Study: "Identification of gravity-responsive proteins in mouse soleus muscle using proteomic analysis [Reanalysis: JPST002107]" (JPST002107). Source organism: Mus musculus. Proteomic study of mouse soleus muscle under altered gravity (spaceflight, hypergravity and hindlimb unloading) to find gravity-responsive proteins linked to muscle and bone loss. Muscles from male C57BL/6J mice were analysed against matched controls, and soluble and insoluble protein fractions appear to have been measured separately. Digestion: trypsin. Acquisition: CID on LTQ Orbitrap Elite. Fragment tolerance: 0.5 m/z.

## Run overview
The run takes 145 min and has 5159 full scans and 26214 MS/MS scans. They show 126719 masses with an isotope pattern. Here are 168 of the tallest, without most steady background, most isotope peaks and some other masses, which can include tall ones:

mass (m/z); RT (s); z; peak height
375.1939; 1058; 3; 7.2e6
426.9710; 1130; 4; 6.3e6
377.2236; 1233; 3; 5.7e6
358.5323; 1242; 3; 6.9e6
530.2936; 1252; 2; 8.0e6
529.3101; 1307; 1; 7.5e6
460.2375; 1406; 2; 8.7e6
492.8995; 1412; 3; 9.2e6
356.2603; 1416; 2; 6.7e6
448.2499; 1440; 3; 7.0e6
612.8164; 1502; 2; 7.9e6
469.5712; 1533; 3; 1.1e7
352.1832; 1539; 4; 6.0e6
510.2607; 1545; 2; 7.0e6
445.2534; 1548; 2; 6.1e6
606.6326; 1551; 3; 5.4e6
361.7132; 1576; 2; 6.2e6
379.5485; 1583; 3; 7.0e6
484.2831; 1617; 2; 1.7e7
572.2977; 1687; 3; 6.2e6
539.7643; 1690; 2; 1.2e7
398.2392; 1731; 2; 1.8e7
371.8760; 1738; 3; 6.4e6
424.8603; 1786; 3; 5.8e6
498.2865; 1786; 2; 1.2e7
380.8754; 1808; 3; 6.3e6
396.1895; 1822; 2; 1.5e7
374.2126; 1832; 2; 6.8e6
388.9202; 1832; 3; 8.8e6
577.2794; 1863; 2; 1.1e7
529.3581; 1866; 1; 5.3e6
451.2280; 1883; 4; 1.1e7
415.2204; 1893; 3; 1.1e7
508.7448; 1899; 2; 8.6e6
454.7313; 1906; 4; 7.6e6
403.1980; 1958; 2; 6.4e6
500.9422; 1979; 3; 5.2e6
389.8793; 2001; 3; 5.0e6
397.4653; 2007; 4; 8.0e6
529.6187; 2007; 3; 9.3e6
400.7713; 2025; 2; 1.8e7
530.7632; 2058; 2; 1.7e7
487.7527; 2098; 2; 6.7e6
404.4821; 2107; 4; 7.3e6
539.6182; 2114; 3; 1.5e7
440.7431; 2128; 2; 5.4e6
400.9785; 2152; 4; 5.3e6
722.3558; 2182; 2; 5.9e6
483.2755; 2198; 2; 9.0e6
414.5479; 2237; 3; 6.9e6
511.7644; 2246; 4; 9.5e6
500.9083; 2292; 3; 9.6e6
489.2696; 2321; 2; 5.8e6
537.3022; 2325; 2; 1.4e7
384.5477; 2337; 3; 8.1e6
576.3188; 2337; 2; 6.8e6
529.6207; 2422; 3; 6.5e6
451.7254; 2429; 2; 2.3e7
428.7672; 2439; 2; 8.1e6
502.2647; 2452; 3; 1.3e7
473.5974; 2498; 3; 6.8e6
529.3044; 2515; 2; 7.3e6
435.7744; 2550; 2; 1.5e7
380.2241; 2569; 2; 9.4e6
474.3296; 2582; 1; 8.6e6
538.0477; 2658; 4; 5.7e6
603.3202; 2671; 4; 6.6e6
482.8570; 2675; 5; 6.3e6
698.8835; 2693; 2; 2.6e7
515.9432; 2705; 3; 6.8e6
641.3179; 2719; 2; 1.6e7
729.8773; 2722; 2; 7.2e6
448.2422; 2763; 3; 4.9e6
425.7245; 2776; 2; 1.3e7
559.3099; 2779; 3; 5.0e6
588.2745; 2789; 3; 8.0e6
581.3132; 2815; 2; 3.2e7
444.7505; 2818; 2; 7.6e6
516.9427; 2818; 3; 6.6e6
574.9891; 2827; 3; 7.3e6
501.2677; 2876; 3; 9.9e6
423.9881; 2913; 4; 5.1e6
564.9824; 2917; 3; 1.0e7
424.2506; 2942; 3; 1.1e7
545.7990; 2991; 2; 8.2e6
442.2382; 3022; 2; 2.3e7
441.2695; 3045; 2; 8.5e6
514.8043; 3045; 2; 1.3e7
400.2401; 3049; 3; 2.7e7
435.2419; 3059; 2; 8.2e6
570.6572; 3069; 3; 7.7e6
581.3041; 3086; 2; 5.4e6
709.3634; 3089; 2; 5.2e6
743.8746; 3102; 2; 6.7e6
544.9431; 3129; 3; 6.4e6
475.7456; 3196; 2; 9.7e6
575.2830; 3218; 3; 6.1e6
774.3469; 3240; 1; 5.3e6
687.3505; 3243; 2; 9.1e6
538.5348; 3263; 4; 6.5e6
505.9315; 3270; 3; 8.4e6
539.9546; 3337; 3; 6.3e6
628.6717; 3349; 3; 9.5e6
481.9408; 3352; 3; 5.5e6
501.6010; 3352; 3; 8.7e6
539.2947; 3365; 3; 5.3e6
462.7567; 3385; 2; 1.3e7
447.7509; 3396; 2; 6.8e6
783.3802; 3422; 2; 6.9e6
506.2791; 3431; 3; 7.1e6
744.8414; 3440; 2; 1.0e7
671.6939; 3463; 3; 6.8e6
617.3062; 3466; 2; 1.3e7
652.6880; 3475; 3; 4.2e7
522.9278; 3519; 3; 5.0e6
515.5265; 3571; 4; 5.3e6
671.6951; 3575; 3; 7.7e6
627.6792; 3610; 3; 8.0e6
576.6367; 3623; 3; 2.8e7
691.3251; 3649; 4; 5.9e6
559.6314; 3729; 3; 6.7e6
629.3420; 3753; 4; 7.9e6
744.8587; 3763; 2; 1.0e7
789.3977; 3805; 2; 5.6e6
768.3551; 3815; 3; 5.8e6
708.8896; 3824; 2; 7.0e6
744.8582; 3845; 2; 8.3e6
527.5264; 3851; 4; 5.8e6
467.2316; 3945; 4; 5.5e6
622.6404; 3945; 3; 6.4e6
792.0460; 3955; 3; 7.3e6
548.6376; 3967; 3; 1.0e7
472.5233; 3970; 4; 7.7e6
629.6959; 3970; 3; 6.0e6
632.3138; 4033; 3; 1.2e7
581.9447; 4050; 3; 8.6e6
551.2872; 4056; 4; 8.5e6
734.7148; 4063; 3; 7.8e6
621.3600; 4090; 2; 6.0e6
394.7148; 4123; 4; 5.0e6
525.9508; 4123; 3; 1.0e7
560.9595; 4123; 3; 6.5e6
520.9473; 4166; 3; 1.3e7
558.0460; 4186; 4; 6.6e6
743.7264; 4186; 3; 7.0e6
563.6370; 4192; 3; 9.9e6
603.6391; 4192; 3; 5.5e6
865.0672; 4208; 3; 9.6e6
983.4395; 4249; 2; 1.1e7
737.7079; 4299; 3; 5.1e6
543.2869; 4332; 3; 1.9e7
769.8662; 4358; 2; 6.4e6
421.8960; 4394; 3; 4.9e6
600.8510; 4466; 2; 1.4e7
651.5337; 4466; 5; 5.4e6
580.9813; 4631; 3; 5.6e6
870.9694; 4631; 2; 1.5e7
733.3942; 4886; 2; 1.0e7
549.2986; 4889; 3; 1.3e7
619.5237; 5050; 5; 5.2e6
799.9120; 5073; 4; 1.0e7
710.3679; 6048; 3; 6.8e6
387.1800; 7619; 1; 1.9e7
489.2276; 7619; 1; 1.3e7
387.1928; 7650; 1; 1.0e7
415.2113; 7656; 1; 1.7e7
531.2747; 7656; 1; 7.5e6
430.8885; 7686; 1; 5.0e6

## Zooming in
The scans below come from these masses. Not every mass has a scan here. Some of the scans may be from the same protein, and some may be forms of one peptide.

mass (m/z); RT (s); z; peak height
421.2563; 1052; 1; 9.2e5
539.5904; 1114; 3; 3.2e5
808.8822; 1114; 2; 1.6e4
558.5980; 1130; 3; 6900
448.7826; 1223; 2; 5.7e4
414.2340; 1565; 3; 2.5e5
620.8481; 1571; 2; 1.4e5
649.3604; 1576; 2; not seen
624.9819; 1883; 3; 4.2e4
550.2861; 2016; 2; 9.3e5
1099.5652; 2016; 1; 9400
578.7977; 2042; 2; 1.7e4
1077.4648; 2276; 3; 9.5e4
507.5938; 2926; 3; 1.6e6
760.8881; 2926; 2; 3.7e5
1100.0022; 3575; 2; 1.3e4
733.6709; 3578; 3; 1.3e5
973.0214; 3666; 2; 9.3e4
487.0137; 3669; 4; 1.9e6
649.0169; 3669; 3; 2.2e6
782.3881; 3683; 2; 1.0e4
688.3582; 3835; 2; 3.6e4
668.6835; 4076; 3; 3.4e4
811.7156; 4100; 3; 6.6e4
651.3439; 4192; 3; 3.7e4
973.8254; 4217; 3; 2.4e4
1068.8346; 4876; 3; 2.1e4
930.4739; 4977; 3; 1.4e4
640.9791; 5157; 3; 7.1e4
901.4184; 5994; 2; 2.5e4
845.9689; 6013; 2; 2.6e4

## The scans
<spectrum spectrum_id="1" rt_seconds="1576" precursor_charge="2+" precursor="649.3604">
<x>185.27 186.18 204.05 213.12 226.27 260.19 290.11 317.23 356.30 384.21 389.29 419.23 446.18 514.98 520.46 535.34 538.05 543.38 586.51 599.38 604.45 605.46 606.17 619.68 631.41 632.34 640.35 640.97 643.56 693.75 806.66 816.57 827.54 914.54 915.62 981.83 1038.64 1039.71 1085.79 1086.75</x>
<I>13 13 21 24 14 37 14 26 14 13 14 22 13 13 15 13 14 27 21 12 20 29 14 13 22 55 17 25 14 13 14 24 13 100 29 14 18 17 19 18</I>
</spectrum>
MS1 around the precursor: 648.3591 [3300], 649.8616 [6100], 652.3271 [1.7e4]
Peptide call: VLGNPK[+57.0215]NEELK
Assignment confidence: fair, 65%
From: Myosin light chain 6B (Myl6b, Q8CI43), if the peptide is right
Peak identities: a2 (185.27) | b2 (213.12) | y2 (260.19) | a4 (356.30) | b4 (384.21) | y3 (389.29) | y8++ (514.98) | y9++ (543.38) | y5 (632.34) | p-H2O++ (640.35) | y7 (914.54) | y7 iso1 (915.62) | b9 (1038.64)

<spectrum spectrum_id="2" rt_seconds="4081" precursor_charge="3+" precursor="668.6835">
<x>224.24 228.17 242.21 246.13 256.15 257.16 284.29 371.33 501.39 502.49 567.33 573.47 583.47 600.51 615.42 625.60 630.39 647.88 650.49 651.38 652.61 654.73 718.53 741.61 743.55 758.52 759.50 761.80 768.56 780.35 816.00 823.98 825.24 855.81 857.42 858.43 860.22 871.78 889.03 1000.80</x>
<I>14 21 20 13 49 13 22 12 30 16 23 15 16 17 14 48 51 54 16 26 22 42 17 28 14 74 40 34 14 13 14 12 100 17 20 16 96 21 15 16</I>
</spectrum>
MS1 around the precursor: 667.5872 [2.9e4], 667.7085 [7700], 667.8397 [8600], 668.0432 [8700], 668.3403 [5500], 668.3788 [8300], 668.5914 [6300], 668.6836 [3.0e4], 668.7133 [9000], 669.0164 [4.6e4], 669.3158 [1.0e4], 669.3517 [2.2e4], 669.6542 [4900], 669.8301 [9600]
Peptide call: [+43.0058]-ALKDEEKM[+15.9949]ELQEIQLK
Assignment confidence: fair, 75%
From: Tropomyosin alpha-3 chain (Tpm3, P21107), if the peptide is right
Peak identities: b2 (228.17) | y2-H2O (242.21) | y4 (501.39) | b9++ (567.33) | y5 (630.39) | b12-H2O++ (743.55) | y6 (758.52) | y6 iso1 (759.50) | y13-H2O++ (816.00) | y13++ (825.24) | b7 (857.42) | y14++ (889.03)

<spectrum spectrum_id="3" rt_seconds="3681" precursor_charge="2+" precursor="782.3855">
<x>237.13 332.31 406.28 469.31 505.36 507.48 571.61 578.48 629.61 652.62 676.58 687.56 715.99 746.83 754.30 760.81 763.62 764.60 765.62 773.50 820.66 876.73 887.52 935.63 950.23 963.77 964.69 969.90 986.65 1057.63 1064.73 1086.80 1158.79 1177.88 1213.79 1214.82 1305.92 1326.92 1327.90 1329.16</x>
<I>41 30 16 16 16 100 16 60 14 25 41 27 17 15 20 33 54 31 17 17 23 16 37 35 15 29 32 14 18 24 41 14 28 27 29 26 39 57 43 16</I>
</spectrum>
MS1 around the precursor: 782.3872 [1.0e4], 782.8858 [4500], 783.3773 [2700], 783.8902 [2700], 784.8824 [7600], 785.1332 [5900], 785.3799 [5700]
Peptide call: SK[+43.0058]QLEDELATMQK
Assignment confidence: fair, 70%
Not ruled out: [+43.0058]-SKQLEDELATMQK (speculative, 20%)
From: Tropomyosin alpha-3 chain (Tpm3, P21107)
Peak identities for the leading candidate: y3 (406.28) | y4 (507.48) | y5 (578.48) | b5 (629.61) | p-H2O++ (773.50) | y7 (820.66) | y8 (935.63) | b8 (986.65) | b9 (1057.63) | y9 (1064.73) | b10 (1158.79) | y10 (1177.88) | y11 (1305.92)

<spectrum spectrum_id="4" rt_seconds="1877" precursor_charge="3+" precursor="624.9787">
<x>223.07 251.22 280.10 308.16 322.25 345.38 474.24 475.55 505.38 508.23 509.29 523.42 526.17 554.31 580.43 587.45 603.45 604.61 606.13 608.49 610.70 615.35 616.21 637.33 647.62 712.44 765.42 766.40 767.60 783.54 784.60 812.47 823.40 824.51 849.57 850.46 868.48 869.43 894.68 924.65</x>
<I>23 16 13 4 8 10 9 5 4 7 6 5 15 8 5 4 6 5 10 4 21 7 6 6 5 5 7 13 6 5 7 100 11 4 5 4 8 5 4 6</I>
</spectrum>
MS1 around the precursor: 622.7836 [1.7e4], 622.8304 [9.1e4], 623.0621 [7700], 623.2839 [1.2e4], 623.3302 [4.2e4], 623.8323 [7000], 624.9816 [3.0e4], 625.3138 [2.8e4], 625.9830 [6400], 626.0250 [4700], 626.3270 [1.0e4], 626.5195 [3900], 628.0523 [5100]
Peptide call: [+57.0215]-HIAEEADRKYEEVAR
Assignment confidence: tentative, 40%
Not ruled out: HIAE[+57.0215]EADRKYEEVAR (speculative, 15%); H[+57.0215]IAEEADRKYEEVAR (speculative, 10%); HIAEEAD[+57.0215]RKYEEVAR (speculative, 5%)
From: Tropomyosin alpha-3 chain (Tpm3, P21107), if the peptide is right
Peak identities for the leading candidate: a2 (280.10) | b2 (308.16) | y3 (345.38) | y4 (474.24) | b4 (508.23) | y8++ (526.17) | y5 (603.45) | b5 (637.33) | y6 (766.40) | y13++ (783.54) | b7 (823.40) | b7 iso1 (824.51) | y7 (894.68)

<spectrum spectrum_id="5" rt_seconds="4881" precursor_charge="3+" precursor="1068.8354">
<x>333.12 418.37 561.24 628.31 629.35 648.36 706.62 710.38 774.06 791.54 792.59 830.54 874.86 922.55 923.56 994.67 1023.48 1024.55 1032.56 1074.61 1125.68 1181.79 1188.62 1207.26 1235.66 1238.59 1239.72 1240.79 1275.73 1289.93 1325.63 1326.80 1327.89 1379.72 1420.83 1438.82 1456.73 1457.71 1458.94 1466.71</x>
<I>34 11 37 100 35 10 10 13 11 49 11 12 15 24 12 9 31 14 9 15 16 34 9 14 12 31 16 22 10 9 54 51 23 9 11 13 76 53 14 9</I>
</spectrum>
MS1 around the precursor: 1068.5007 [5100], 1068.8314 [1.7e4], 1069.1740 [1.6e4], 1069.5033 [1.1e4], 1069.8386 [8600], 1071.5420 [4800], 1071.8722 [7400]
Peptide call: C[+57.0215]DIDIRK[+58.0055]DLYANNVMSGGTTMYPGIADR
Assignment confidence: speculative, 30%
From: Actin, alpha skeletal muscle (Acta1, P68134), if the peptide is right
Peak identities: y6 (628.31) | y6 iso1 (629.35) | y7 (791.54) | y7 iso1 (792.59) | b14++ (874.86) | y8 (922.55) | y8 iso1 (923.56) | y9 (1023.48) | y9 iso1 (1024.55) | b8 (1074.61) | y11 (1181.79) | y12 (1238.59) | y12 iso1 (1239.72) | y13 (1325.63) | y13 iso1 (1326.80) | y14 (1456.73) | y14 iso1 (1457.71)

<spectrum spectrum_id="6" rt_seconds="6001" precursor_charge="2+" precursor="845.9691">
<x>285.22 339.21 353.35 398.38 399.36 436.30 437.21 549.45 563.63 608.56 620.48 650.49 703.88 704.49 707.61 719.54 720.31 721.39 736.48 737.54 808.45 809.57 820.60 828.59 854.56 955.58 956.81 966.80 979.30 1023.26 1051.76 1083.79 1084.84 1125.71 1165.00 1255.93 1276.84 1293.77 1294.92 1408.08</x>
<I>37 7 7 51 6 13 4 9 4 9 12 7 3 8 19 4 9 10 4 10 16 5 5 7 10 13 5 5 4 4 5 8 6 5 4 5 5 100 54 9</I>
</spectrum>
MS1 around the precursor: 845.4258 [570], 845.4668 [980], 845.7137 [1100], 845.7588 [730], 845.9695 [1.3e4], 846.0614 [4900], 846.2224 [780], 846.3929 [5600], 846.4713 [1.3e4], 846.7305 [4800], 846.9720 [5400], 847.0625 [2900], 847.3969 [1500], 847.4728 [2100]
Peptide call: [+57.0215]-INLPIQTFSALNFR
Assignment confidence: fair, 70%
From: Desmin (Des, P31001), if the peptide is right
Peak identities: b2 (285.22) | b3 (398.38) | b3 iso1 (399.36) | y3 (436.30) | y3 iso1 (437.21) | y4 (549.45) | b5 (608.56) | y5 (620.48) | y6 (707.61) | b6-NH3 (719.54) | b6 (736.48) | b7-NH3 (820.60) | y7 (854.56) | y8 (955.58) | b8-H2O (966.80) | y9 (1083.79) | y9 iso1 (1084.84) | b10-NH3 (1125.71) | b11 (1255.93) | y11-NH3 (1276.84) | y11 (1293.77) | y11 iso1 (1294.92)

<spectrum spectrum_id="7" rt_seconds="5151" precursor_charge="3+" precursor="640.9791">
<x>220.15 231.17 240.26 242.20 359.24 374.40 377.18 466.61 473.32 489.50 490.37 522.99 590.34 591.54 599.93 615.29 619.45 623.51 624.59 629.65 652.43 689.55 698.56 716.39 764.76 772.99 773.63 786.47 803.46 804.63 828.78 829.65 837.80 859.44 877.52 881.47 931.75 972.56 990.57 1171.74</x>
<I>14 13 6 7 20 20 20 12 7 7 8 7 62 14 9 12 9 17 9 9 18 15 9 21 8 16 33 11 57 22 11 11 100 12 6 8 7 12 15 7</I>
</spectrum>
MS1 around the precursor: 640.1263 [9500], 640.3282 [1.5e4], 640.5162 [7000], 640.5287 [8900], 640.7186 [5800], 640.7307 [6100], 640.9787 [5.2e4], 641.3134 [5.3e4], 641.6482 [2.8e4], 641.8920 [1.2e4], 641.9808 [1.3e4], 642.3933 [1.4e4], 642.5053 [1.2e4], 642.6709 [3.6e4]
Peptide call: C[+57.0215]SELEEELKNVTN[+0.9840]NLK
Assignment confidence: fair, 70%
Not ruled out: C[+57.0215]SELEEELKNVTNN[+0.9840]LK (speculative, 30%)
From: Tropomyosin alpha-3 chain (Tpm3, P21107)
Peak identities for the leading candidate: a2 (220.15) | y2-H2O (242.20) | b3-H2O (359.24) | y3 (374.40) | b3 (377.18) | y8++ (466.61) | y4 (489.50) | b4 (490.37) | y9++ (522.99) | y5 (590.34) | y5 iso1 (591.54) | b5 (619.45) | y6 (689.55) | y12++ (716.39) | y13++ (772.99) | y7-NH3 (786.47) | y7 (803.46) | y7 iso1 (804.63) | y14++ (837.80) | b7-H2O (859.44) | b7 (877.52) | y8 (931.75) | b8-H2O (972.56) | b8 (990.57)

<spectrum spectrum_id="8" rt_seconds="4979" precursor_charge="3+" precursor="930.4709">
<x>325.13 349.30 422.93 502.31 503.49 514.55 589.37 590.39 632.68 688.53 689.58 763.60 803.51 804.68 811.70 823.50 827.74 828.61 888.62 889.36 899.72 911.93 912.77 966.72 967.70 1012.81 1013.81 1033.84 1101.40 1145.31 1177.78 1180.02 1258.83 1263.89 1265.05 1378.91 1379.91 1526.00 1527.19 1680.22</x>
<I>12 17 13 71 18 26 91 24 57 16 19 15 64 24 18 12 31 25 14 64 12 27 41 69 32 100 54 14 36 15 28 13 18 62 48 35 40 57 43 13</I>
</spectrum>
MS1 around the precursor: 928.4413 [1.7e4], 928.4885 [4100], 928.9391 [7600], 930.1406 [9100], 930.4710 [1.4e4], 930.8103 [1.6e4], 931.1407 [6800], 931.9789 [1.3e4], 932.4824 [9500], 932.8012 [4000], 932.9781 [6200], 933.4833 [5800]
Peptide call: YK[+58.0055]PAPLATLPSTLDPAEYDVSPETR
Assignment confidence: speculative, 35%
From: NADH dehydrogenase [ubiquinone] 1 beta subcomplex subunit 4 (Ndufb4, Q9CQC7), if the peptide is right
Peak identities: y4 (502.31) | y4 iso1 (503.49) | y5 (589.37) | y5 iso1 (590.39) | y11++ (632.68) | y6 (688.53) | y7 (803.51) | y7 iso1 (804.68) | y16++ (889.36) | b17++ (912.77) | y8 (966.72) | y8 iso1 (967.70) | b20++ (1101.40) | b11-H2O (1180.02) | y11 (1263.89) | y11 iso1 (1265.05) | y12 (1378.91) | y15 (1680.22)

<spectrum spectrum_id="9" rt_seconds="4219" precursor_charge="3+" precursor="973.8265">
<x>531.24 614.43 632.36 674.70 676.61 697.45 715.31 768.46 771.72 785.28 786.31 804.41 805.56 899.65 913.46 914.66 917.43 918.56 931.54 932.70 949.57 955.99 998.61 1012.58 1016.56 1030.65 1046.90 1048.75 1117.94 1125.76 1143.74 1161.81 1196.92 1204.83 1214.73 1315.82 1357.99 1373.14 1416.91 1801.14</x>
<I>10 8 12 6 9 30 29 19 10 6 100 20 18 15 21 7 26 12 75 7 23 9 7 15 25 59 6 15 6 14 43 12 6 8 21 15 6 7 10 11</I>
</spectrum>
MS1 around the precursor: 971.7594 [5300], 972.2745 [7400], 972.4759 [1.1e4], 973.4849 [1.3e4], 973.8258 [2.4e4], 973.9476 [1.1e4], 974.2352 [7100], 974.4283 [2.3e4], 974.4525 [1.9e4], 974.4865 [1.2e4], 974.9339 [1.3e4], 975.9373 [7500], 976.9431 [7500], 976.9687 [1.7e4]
Peptide call: no confident match

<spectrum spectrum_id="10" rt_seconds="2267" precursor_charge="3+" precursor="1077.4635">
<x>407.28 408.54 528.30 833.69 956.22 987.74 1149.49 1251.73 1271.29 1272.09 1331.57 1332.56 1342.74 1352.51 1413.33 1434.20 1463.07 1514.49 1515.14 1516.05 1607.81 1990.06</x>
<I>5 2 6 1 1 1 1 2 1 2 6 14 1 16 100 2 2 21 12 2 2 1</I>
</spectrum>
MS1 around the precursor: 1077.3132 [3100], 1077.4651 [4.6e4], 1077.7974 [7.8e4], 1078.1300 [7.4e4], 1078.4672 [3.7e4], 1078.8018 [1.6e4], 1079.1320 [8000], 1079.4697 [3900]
Peptide call: TVYFAEEVQC[+57.0215]EGNSFHKSC[+57.0215]FLC[+57.0215]MVC[+57.0215]K
Assignment confidence: tentative, 60%
From: Cysteine and glycine-rich protein 1 (Csrp1, P97315), if the peptide is right
Peak identities: y20-H2O++ (1251.73) | y10 (1332.56) | y22-NH3++ (1352.51) | b23++ (1413.33) | y24++ (1515.14)

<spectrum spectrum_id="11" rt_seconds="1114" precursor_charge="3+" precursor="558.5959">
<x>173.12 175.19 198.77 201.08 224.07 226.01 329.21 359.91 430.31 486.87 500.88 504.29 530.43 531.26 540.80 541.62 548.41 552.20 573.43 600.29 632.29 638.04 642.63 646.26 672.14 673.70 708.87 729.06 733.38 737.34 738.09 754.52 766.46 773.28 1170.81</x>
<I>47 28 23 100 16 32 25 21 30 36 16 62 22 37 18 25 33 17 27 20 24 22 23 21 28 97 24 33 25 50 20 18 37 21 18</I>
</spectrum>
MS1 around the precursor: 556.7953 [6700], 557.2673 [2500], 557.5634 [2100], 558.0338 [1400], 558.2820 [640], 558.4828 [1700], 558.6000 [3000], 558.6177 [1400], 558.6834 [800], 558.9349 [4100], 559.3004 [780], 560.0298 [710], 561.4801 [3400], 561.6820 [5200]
Peptide call: AEQAEAEQK[+57.0215]QAEER
Assignment confidence: tentative, 60%
Not ruled out: AEQAEAE[+57.0215]QKQAEER (speculative, 10%)
From: Tropomyosin alpha-3 chain (Tpm3, P21107), if the peptide is right
Peak identities for the leading candidate: a2 (173.12) | y1 (175.19) | b2 (201.08) | b3 (329.21) | y4 (504.29) | y9++ (573.43) | b6 (600.29) | y5 (632.29) | y10++ (638.04) | y11++ (673.70) | y12++ (737.34)

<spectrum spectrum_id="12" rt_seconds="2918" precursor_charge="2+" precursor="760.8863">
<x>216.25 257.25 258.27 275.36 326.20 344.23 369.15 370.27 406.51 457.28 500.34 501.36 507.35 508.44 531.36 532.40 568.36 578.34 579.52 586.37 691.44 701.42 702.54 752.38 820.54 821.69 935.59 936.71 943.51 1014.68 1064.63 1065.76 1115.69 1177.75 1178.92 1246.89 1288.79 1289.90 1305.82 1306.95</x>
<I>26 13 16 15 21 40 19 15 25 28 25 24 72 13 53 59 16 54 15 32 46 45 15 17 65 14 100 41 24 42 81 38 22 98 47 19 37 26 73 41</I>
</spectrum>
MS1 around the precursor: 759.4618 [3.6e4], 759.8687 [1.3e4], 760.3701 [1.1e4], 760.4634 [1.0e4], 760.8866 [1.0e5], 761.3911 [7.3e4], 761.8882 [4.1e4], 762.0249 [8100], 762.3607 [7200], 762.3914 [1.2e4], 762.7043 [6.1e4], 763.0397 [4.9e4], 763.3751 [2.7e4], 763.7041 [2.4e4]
Peptide call: SKQLEDELATMQK
Assignment confidence: firm, 99%
From: Tropomyosin alpha-3 chain (Tpm3, P21107)
Peak identities: b2 (216.25) | y2-H2O (257.25) | y2-NH3 (258.27) | y2 (275.36) | b3-H2O (326.20) | b3 (344.23) | y3 (406.51) | b4 (457.28) | y4 (507.35) | y4 iso1 (508.44) | b5-H2O (568.36) | y5 (578.34) | y5 iso1 (579.52) | b5 (586.37) | y6 (691.44) | b6 (701.42) | b6 iso1 (702.54) | y7 (820.54) | y7 iso1 (821.69) | y8 (935.59) | y8 iso1 (936.71) | b8 (943.51) | b9 (1014.68) | y9 (1064.63) | y9 iso1 (1065.76) | b10 (1115.69) | y10 (1177.75) | y10 iso1 (1178.92) | b11 (1246.89) | y11 (1305.82) | y11 iso1 (1306.95)

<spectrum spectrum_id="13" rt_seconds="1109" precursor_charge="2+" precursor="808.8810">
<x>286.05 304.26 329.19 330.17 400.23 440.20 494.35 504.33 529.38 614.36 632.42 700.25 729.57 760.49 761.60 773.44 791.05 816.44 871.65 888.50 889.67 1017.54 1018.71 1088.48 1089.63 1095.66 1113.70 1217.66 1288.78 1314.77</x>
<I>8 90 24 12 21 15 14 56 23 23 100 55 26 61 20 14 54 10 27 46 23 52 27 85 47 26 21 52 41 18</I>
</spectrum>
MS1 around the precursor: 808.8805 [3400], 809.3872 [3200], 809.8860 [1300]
Peptide call: AEQAEAEQKQAEER
Assignment confidence: firm, 99%
From: Tropomyosin alpha-3 chain (Tpm3, P21107)
Peak identities: y2-H2O (286.05) | y2 (304.26) | b3 (329.19) | b4 (400.23) | y4 (504.33) | b5 (529.38) | y5-H2O (614.36) | y5 (632.42) | b7 (729.57) | y6 (760.49) | y6 iso1 (761.60) | y13++ (773.44) | y7 (888.50) | y7 iso1 (889.67) | y8 (1017.54) | y8 iso1 (1018.71) | y9 (1088.48) | y9 iso1 (1089.63) | b10-H2O (1095.66) | b10 (1113.70) | y10 (1217.66) | y11 (1288.78)

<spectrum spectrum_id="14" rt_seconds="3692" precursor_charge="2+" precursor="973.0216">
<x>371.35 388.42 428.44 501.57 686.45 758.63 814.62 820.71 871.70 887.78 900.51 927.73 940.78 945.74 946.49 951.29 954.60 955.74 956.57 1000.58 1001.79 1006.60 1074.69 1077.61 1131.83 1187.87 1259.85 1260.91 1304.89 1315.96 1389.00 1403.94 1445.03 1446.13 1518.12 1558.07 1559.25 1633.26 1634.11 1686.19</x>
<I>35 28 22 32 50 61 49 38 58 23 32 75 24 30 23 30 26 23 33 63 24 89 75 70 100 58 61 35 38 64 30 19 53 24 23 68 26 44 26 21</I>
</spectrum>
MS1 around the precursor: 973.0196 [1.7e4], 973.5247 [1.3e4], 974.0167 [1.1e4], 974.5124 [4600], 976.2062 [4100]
Peptide call: ALKDEEKMELQEIQLK
Assignment confidence: firm, 99%
From: Tropomyosin alpha-3 chain (Tpm3, P21107)
Peak identities: y3 (388.42) | b4 (428.44) | y4 (501.57) | b6 (686.45) | y6 (758.63) | b7 (814.62) | y7 (871.70) | b8-H2O (927.73) | b8 (945.74) | y8 (1000.58) | b9 (1074.69) | y9 (1131.83) | b10 (1187.87) | y10 (1259.85) | y10 iso1 (1260.91) | b11 (1315.96) | y11 (1389.00) | b12 (1445.03) | b12 iso1 (1446.13) | y12 (1518.12) | b13 (1558.07) | b13 iso1 (1559.25) | y13 (1633.26) | y13 iso1 (1634.11) | b14 (1686.19)

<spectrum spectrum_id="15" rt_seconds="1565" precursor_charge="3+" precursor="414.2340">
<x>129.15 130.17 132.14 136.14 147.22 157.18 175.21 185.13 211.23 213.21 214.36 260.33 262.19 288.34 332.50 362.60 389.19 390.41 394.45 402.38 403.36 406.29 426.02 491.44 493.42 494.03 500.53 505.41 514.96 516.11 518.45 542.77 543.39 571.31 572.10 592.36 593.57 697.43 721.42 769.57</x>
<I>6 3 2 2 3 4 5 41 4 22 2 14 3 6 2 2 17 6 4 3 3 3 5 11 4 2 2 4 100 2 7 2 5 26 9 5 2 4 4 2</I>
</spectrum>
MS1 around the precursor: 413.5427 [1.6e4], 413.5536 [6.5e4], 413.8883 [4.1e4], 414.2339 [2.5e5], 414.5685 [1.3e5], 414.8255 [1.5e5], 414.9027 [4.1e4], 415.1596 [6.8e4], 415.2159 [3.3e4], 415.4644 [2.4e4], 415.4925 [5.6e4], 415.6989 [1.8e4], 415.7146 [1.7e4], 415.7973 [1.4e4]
Peptide call: VLGNPKNEELK
Assignment confidence: good, 95%
From: Myosin light chain 6B (Myl6b, Q8CI43)
Peak identities: y1-H2O (129.15) | y1 (147.22) | a2 (185.13) | b2 (213.21) | y2 (260.33) | y3 (389.19) | b9++ (491.44) | y9++ (514.96) | y4 (518.45) | y10++ (571.31)

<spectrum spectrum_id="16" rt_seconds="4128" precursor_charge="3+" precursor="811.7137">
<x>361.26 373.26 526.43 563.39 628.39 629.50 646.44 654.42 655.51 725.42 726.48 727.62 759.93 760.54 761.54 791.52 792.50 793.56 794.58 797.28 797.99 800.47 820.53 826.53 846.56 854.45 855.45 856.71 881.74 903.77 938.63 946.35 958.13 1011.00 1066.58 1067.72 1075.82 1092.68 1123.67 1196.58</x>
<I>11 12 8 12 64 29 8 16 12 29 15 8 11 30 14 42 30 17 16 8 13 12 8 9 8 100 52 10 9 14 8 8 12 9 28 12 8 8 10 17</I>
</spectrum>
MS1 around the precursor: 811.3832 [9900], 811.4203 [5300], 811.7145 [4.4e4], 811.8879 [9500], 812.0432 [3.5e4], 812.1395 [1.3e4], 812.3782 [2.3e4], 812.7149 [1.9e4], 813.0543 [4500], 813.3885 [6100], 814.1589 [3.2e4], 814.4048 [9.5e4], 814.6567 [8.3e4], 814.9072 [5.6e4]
Peptide call: [+43.0058]-KDLYANNVMSGGTTM[+15.9949]YPGIADR
Assignment confidence: speculative, 20%
Not ruled out: K[+43.0058]DLYANNVMSGGTTM[+15.9949]YPGIADR (speculative, 10%)
From: Actin, alpha skeletal muscle (Acta1, P68134), if the peptide is right
Peak identities for the leading candidate: y3 (361.26) | b4 (563.39) | y6 (628.39) | y6 iso1 (629.50) | y7 (791.52) | b16++ (903.77) | y8 (938.63) | b9 (1092.68)

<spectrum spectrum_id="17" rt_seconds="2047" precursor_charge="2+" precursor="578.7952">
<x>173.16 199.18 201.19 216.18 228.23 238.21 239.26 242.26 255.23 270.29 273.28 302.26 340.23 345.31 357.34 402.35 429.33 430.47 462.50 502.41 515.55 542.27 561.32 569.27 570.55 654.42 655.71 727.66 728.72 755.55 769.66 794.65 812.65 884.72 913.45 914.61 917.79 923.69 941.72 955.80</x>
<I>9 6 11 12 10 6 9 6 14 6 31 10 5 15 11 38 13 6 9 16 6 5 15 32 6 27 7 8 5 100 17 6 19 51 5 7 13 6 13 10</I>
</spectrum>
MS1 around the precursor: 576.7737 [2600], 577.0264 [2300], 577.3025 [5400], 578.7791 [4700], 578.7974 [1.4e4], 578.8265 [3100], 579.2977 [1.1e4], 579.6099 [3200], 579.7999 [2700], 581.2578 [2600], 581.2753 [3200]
Peptide call: [+57.0215]-SQEPPVDLSK
Assignment confidence: fair, 65%
From: Myosin light chain 6B (Myl6b, Q8CI43), if the peptide is right
Peak identities: y2-H2O (216.18) | b2-H2O (255.23) | b2 (273.28) | b3 (402.35) | y4 (462.50) | y5 (561.32) | y7 (755.55) | y8 (884.72) | b8 (923.69)

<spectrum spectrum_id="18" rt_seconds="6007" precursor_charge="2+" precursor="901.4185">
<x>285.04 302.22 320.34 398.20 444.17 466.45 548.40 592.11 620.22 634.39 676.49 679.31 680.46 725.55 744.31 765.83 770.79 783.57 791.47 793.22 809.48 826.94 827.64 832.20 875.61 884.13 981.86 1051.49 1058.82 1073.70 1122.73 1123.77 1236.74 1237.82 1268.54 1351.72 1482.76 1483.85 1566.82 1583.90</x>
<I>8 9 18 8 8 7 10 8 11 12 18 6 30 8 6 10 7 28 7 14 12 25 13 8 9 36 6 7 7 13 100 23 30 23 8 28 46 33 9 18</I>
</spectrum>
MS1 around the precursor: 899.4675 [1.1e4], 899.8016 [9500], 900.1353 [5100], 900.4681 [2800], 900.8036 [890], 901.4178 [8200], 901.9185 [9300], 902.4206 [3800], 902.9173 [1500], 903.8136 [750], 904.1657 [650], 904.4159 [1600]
Peptide call: AISDELDH[+57.0215]ALNDMTSI
Assignment confidence: fair, 65%
From: Tropomyosin alpha-3 chain (Tpm3, P21107), if the peptide is right
Peak identities: y3-H2O (302.22) | y3 (320.34) | y5-H2O (548.40) | b12++ (676.49) | y6 (680.46) | b7 (744.31) | y14++ (809.48) | y9 (1058.82) | b10 (1122.73) | b10 iso1 (1123.77) | b11 (1236.74) | b11 iso1 (1237.82) | b12 (1351.72) | b13 (1482.76) | b13 iso1 (1483.85) | b14-NH3 (1566.82) | b14 (1583.90)

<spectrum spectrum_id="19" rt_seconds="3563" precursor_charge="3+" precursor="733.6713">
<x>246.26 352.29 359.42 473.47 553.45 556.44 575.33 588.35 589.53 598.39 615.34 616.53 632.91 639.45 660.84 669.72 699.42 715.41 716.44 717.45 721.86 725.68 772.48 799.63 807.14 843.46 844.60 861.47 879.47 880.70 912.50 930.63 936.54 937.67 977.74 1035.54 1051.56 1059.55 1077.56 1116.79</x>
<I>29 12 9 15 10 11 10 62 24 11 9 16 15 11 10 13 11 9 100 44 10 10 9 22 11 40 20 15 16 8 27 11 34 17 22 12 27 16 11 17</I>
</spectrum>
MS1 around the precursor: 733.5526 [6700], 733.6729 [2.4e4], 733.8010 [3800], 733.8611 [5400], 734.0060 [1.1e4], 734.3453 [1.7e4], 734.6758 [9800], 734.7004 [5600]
Peptide call: ELEDRFASEAN[+0.9840]GYQDNIAR
Assignment confidence: good, 90%
From: Desmin (Des, P31001)
Peak identities: y2 (246.26) | y3 (359.42) | y4 (473.47) | y5 (588.35) | y5 iso1 (589.53) | a5 (615.34) | b12++ or y12-H2O++ (660.84) | y12++ (669.72) | y6-NH3 (699.42) | y6 (716.44) | y6 iso1 (717.45) | b6-H2O (772.48) | b7-H2O (843.46) | b7-H2O iso1 (844.60) | b7 (861.47) | y7 (879.47) | y8 (936.54) | y8 iso1 (937.67) | b17++ (977.74) | y18++ (1035.54) | y9 (1051.56) | b9-H2O (1059.55) | b9 (1077.56)

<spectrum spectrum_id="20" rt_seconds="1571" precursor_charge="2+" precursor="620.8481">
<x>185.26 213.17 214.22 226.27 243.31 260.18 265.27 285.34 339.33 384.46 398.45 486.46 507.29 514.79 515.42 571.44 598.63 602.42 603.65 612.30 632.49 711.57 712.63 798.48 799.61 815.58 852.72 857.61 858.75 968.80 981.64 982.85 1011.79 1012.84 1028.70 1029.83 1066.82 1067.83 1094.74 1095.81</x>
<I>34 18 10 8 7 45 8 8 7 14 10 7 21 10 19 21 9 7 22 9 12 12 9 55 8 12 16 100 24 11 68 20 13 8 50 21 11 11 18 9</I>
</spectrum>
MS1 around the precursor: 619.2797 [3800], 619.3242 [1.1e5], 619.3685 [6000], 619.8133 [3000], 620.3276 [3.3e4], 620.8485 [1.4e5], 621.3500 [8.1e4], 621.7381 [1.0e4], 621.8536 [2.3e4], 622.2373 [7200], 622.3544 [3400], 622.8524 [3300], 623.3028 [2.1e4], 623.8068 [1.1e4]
Same neutral mass as scan 15, in a different charge state and at about the same time. The peaks in common include that scan's b2, y2 and y10++.
Peptide call: VLGNPKNEELK
Assignment confidence: firm, 99%
From: Myosin light chain 6B (Myl6b, Q8CI43)
Peak identities: a2 (185.26) | b2 (213.17) | y2-NH3 (243.31) | y2 (260.18) | b4 (384.46) | y8++ (486.46) | y10++ (571.44) | p-H2O++ (612.30) | y5 (632.49) | b8 (852.72) | y7 (857.61) | y7 iso1 (858.75) | b9 (981.64) | y9 (1028.70) | y9 iso1 (1029.83) | b10 (1094.74) | b10 iso1 (1095.81)

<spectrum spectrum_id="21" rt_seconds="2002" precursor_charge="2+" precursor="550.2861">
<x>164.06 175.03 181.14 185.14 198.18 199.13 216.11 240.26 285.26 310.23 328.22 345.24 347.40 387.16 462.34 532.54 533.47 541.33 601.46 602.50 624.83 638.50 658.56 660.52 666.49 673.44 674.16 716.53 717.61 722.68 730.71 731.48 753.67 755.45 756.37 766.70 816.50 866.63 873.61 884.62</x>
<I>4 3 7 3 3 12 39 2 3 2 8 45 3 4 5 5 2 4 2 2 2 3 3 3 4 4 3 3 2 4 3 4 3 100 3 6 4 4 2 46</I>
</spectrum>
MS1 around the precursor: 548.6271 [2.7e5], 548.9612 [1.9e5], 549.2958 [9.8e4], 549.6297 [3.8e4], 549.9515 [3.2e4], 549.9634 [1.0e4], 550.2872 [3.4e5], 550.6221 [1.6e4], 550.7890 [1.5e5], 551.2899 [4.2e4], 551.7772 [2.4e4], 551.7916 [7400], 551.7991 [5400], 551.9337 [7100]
Peptide call: SQEPPVDLSK
Assignment confidence: firm, 99%
From: Myosin light chain 6B (Myl6b, Q8CI43)
Peak identities: b2-H2O (198.18) | b2-NH3 (199.13) | b2 (216.11) | b3-NH3 (328.22) | b3 (345.24) | y3 (347.40) | y4 (462.34) | b6 (638.50) | y6 (658.56) | y7 (755.45) | y7 iso1 (756.37) | y8 (884.62)

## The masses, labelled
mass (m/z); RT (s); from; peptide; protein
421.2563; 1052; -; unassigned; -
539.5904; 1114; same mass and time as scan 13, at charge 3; AEQAEAEQKQAEER; Tpm3
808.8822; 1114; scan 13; AEQAEAEQKQAEER; Tpm3
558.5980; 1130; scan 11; AEQAEAEQK[+57.0215]QAEER (uncertain); Tpm3, if the peptide is right
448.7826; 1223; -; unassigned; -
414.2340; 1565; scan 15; VLGNPKNEELK; Myl6b
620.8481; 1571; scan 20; VLGNPKNEELK; Myl6b
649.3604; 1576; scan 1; VLGNPK[+57.0215]NEELK (uncertain); Myl6b, if the peptide is right
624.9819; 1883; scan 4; [+57.0215]-HIAEEADRKYEEVAR (only a guess); Tpm3, if the peptide is right
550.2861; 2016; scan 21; SQEPPVDLSK; Myl6b
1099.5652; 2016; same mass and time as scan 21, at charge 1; SQEPPVDLSK; Myl6b
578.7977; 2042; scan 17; [+57.0215]-SQEPPVDLSK (uncertain); Myl6b, if the peptide is right
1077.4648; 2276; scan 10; TVYFAEEVQC[+57.0215]EGNSFHKSC[+57.0215]FLC[+57.0215]MVC[+57.0215]K (uncertain); Csrp1, if the peptide is right
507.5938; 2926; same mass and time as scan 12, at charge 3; SKQLEDELATMQK; Tpm3
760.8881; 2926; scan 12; SKQLEDELATMQK; Tpm3
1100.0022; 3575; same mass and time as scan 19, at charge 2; ELEDRFASEAN[+0.9840]GYQDNIAR; Des
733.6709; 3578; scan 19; ELEDRFASEAN[+0.9840]GYQDNIAR; Des
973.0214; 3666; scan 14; ALKDEEKMELQEIQLK; Tpm3
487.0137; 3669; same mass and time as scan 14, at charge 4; ALKDEEKMELQEIQLK; Tpm3
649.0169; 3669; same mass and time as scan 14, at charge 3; ALKDEEKMELQEIQLK; Tpm3
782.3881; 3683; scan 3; SK[+43.0058]QLEDELATMQK (site uncertain); Tpm3
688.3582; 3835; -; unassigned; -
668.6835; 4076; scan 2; [+43.0058]-ALKDEEKM[+15.9949]ELQEIQLK (uncertain); Tpm3, if the peptide is right
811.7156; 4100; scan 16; [+43.0058]-KDLYANNVMSGGTTM[+15.9949]YPGIADR (only a guess); Acta1, if the peptide is right
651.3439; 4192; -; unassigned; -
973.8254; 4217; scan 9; unassigned; -
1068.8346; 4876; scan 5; C[+57.0215]DIDIRK[+58.0055]DLYANNVMSGGTTMYPGIADR (only a guess); Acta1, if the peptide is right
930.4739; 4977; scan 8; YK[+58.0055]PAPLATLPSTLDPAEYDVSPETR (only a guess); Ndufb4, if the peptide is right
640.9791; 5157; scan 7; C[+57.0215]SELEEELKNVTN[+0.9840]NLK (site uncertain); Tpm3
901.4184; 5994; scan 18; AISDELDH[+57.0215]ALNDMTSI (uncertain); Tpm3, if the peptide is right
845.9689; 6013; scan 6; [+57.0215]-INLPIQTFSALNFR (uncertain); Des, if the peptide is right

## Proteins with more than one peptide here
- Scans 3, 7, 12, 13 and 14: 4 peptides of Tropomyosin alpha-3 chain (Tpm3, P21107). These scans cover residues 23-49, 135-150 and 191-206 of its 285 residues. Scans 2, 4, 11 and 18 may belong here too.
- Scans 15, 20 and 21: 2 peptides of Myosin light chain 6B (Myl6b, Q8CI43). These scans cover residues 46-55 and 107-117 of its 207 residues. Scans 1 and 17 may belong here too.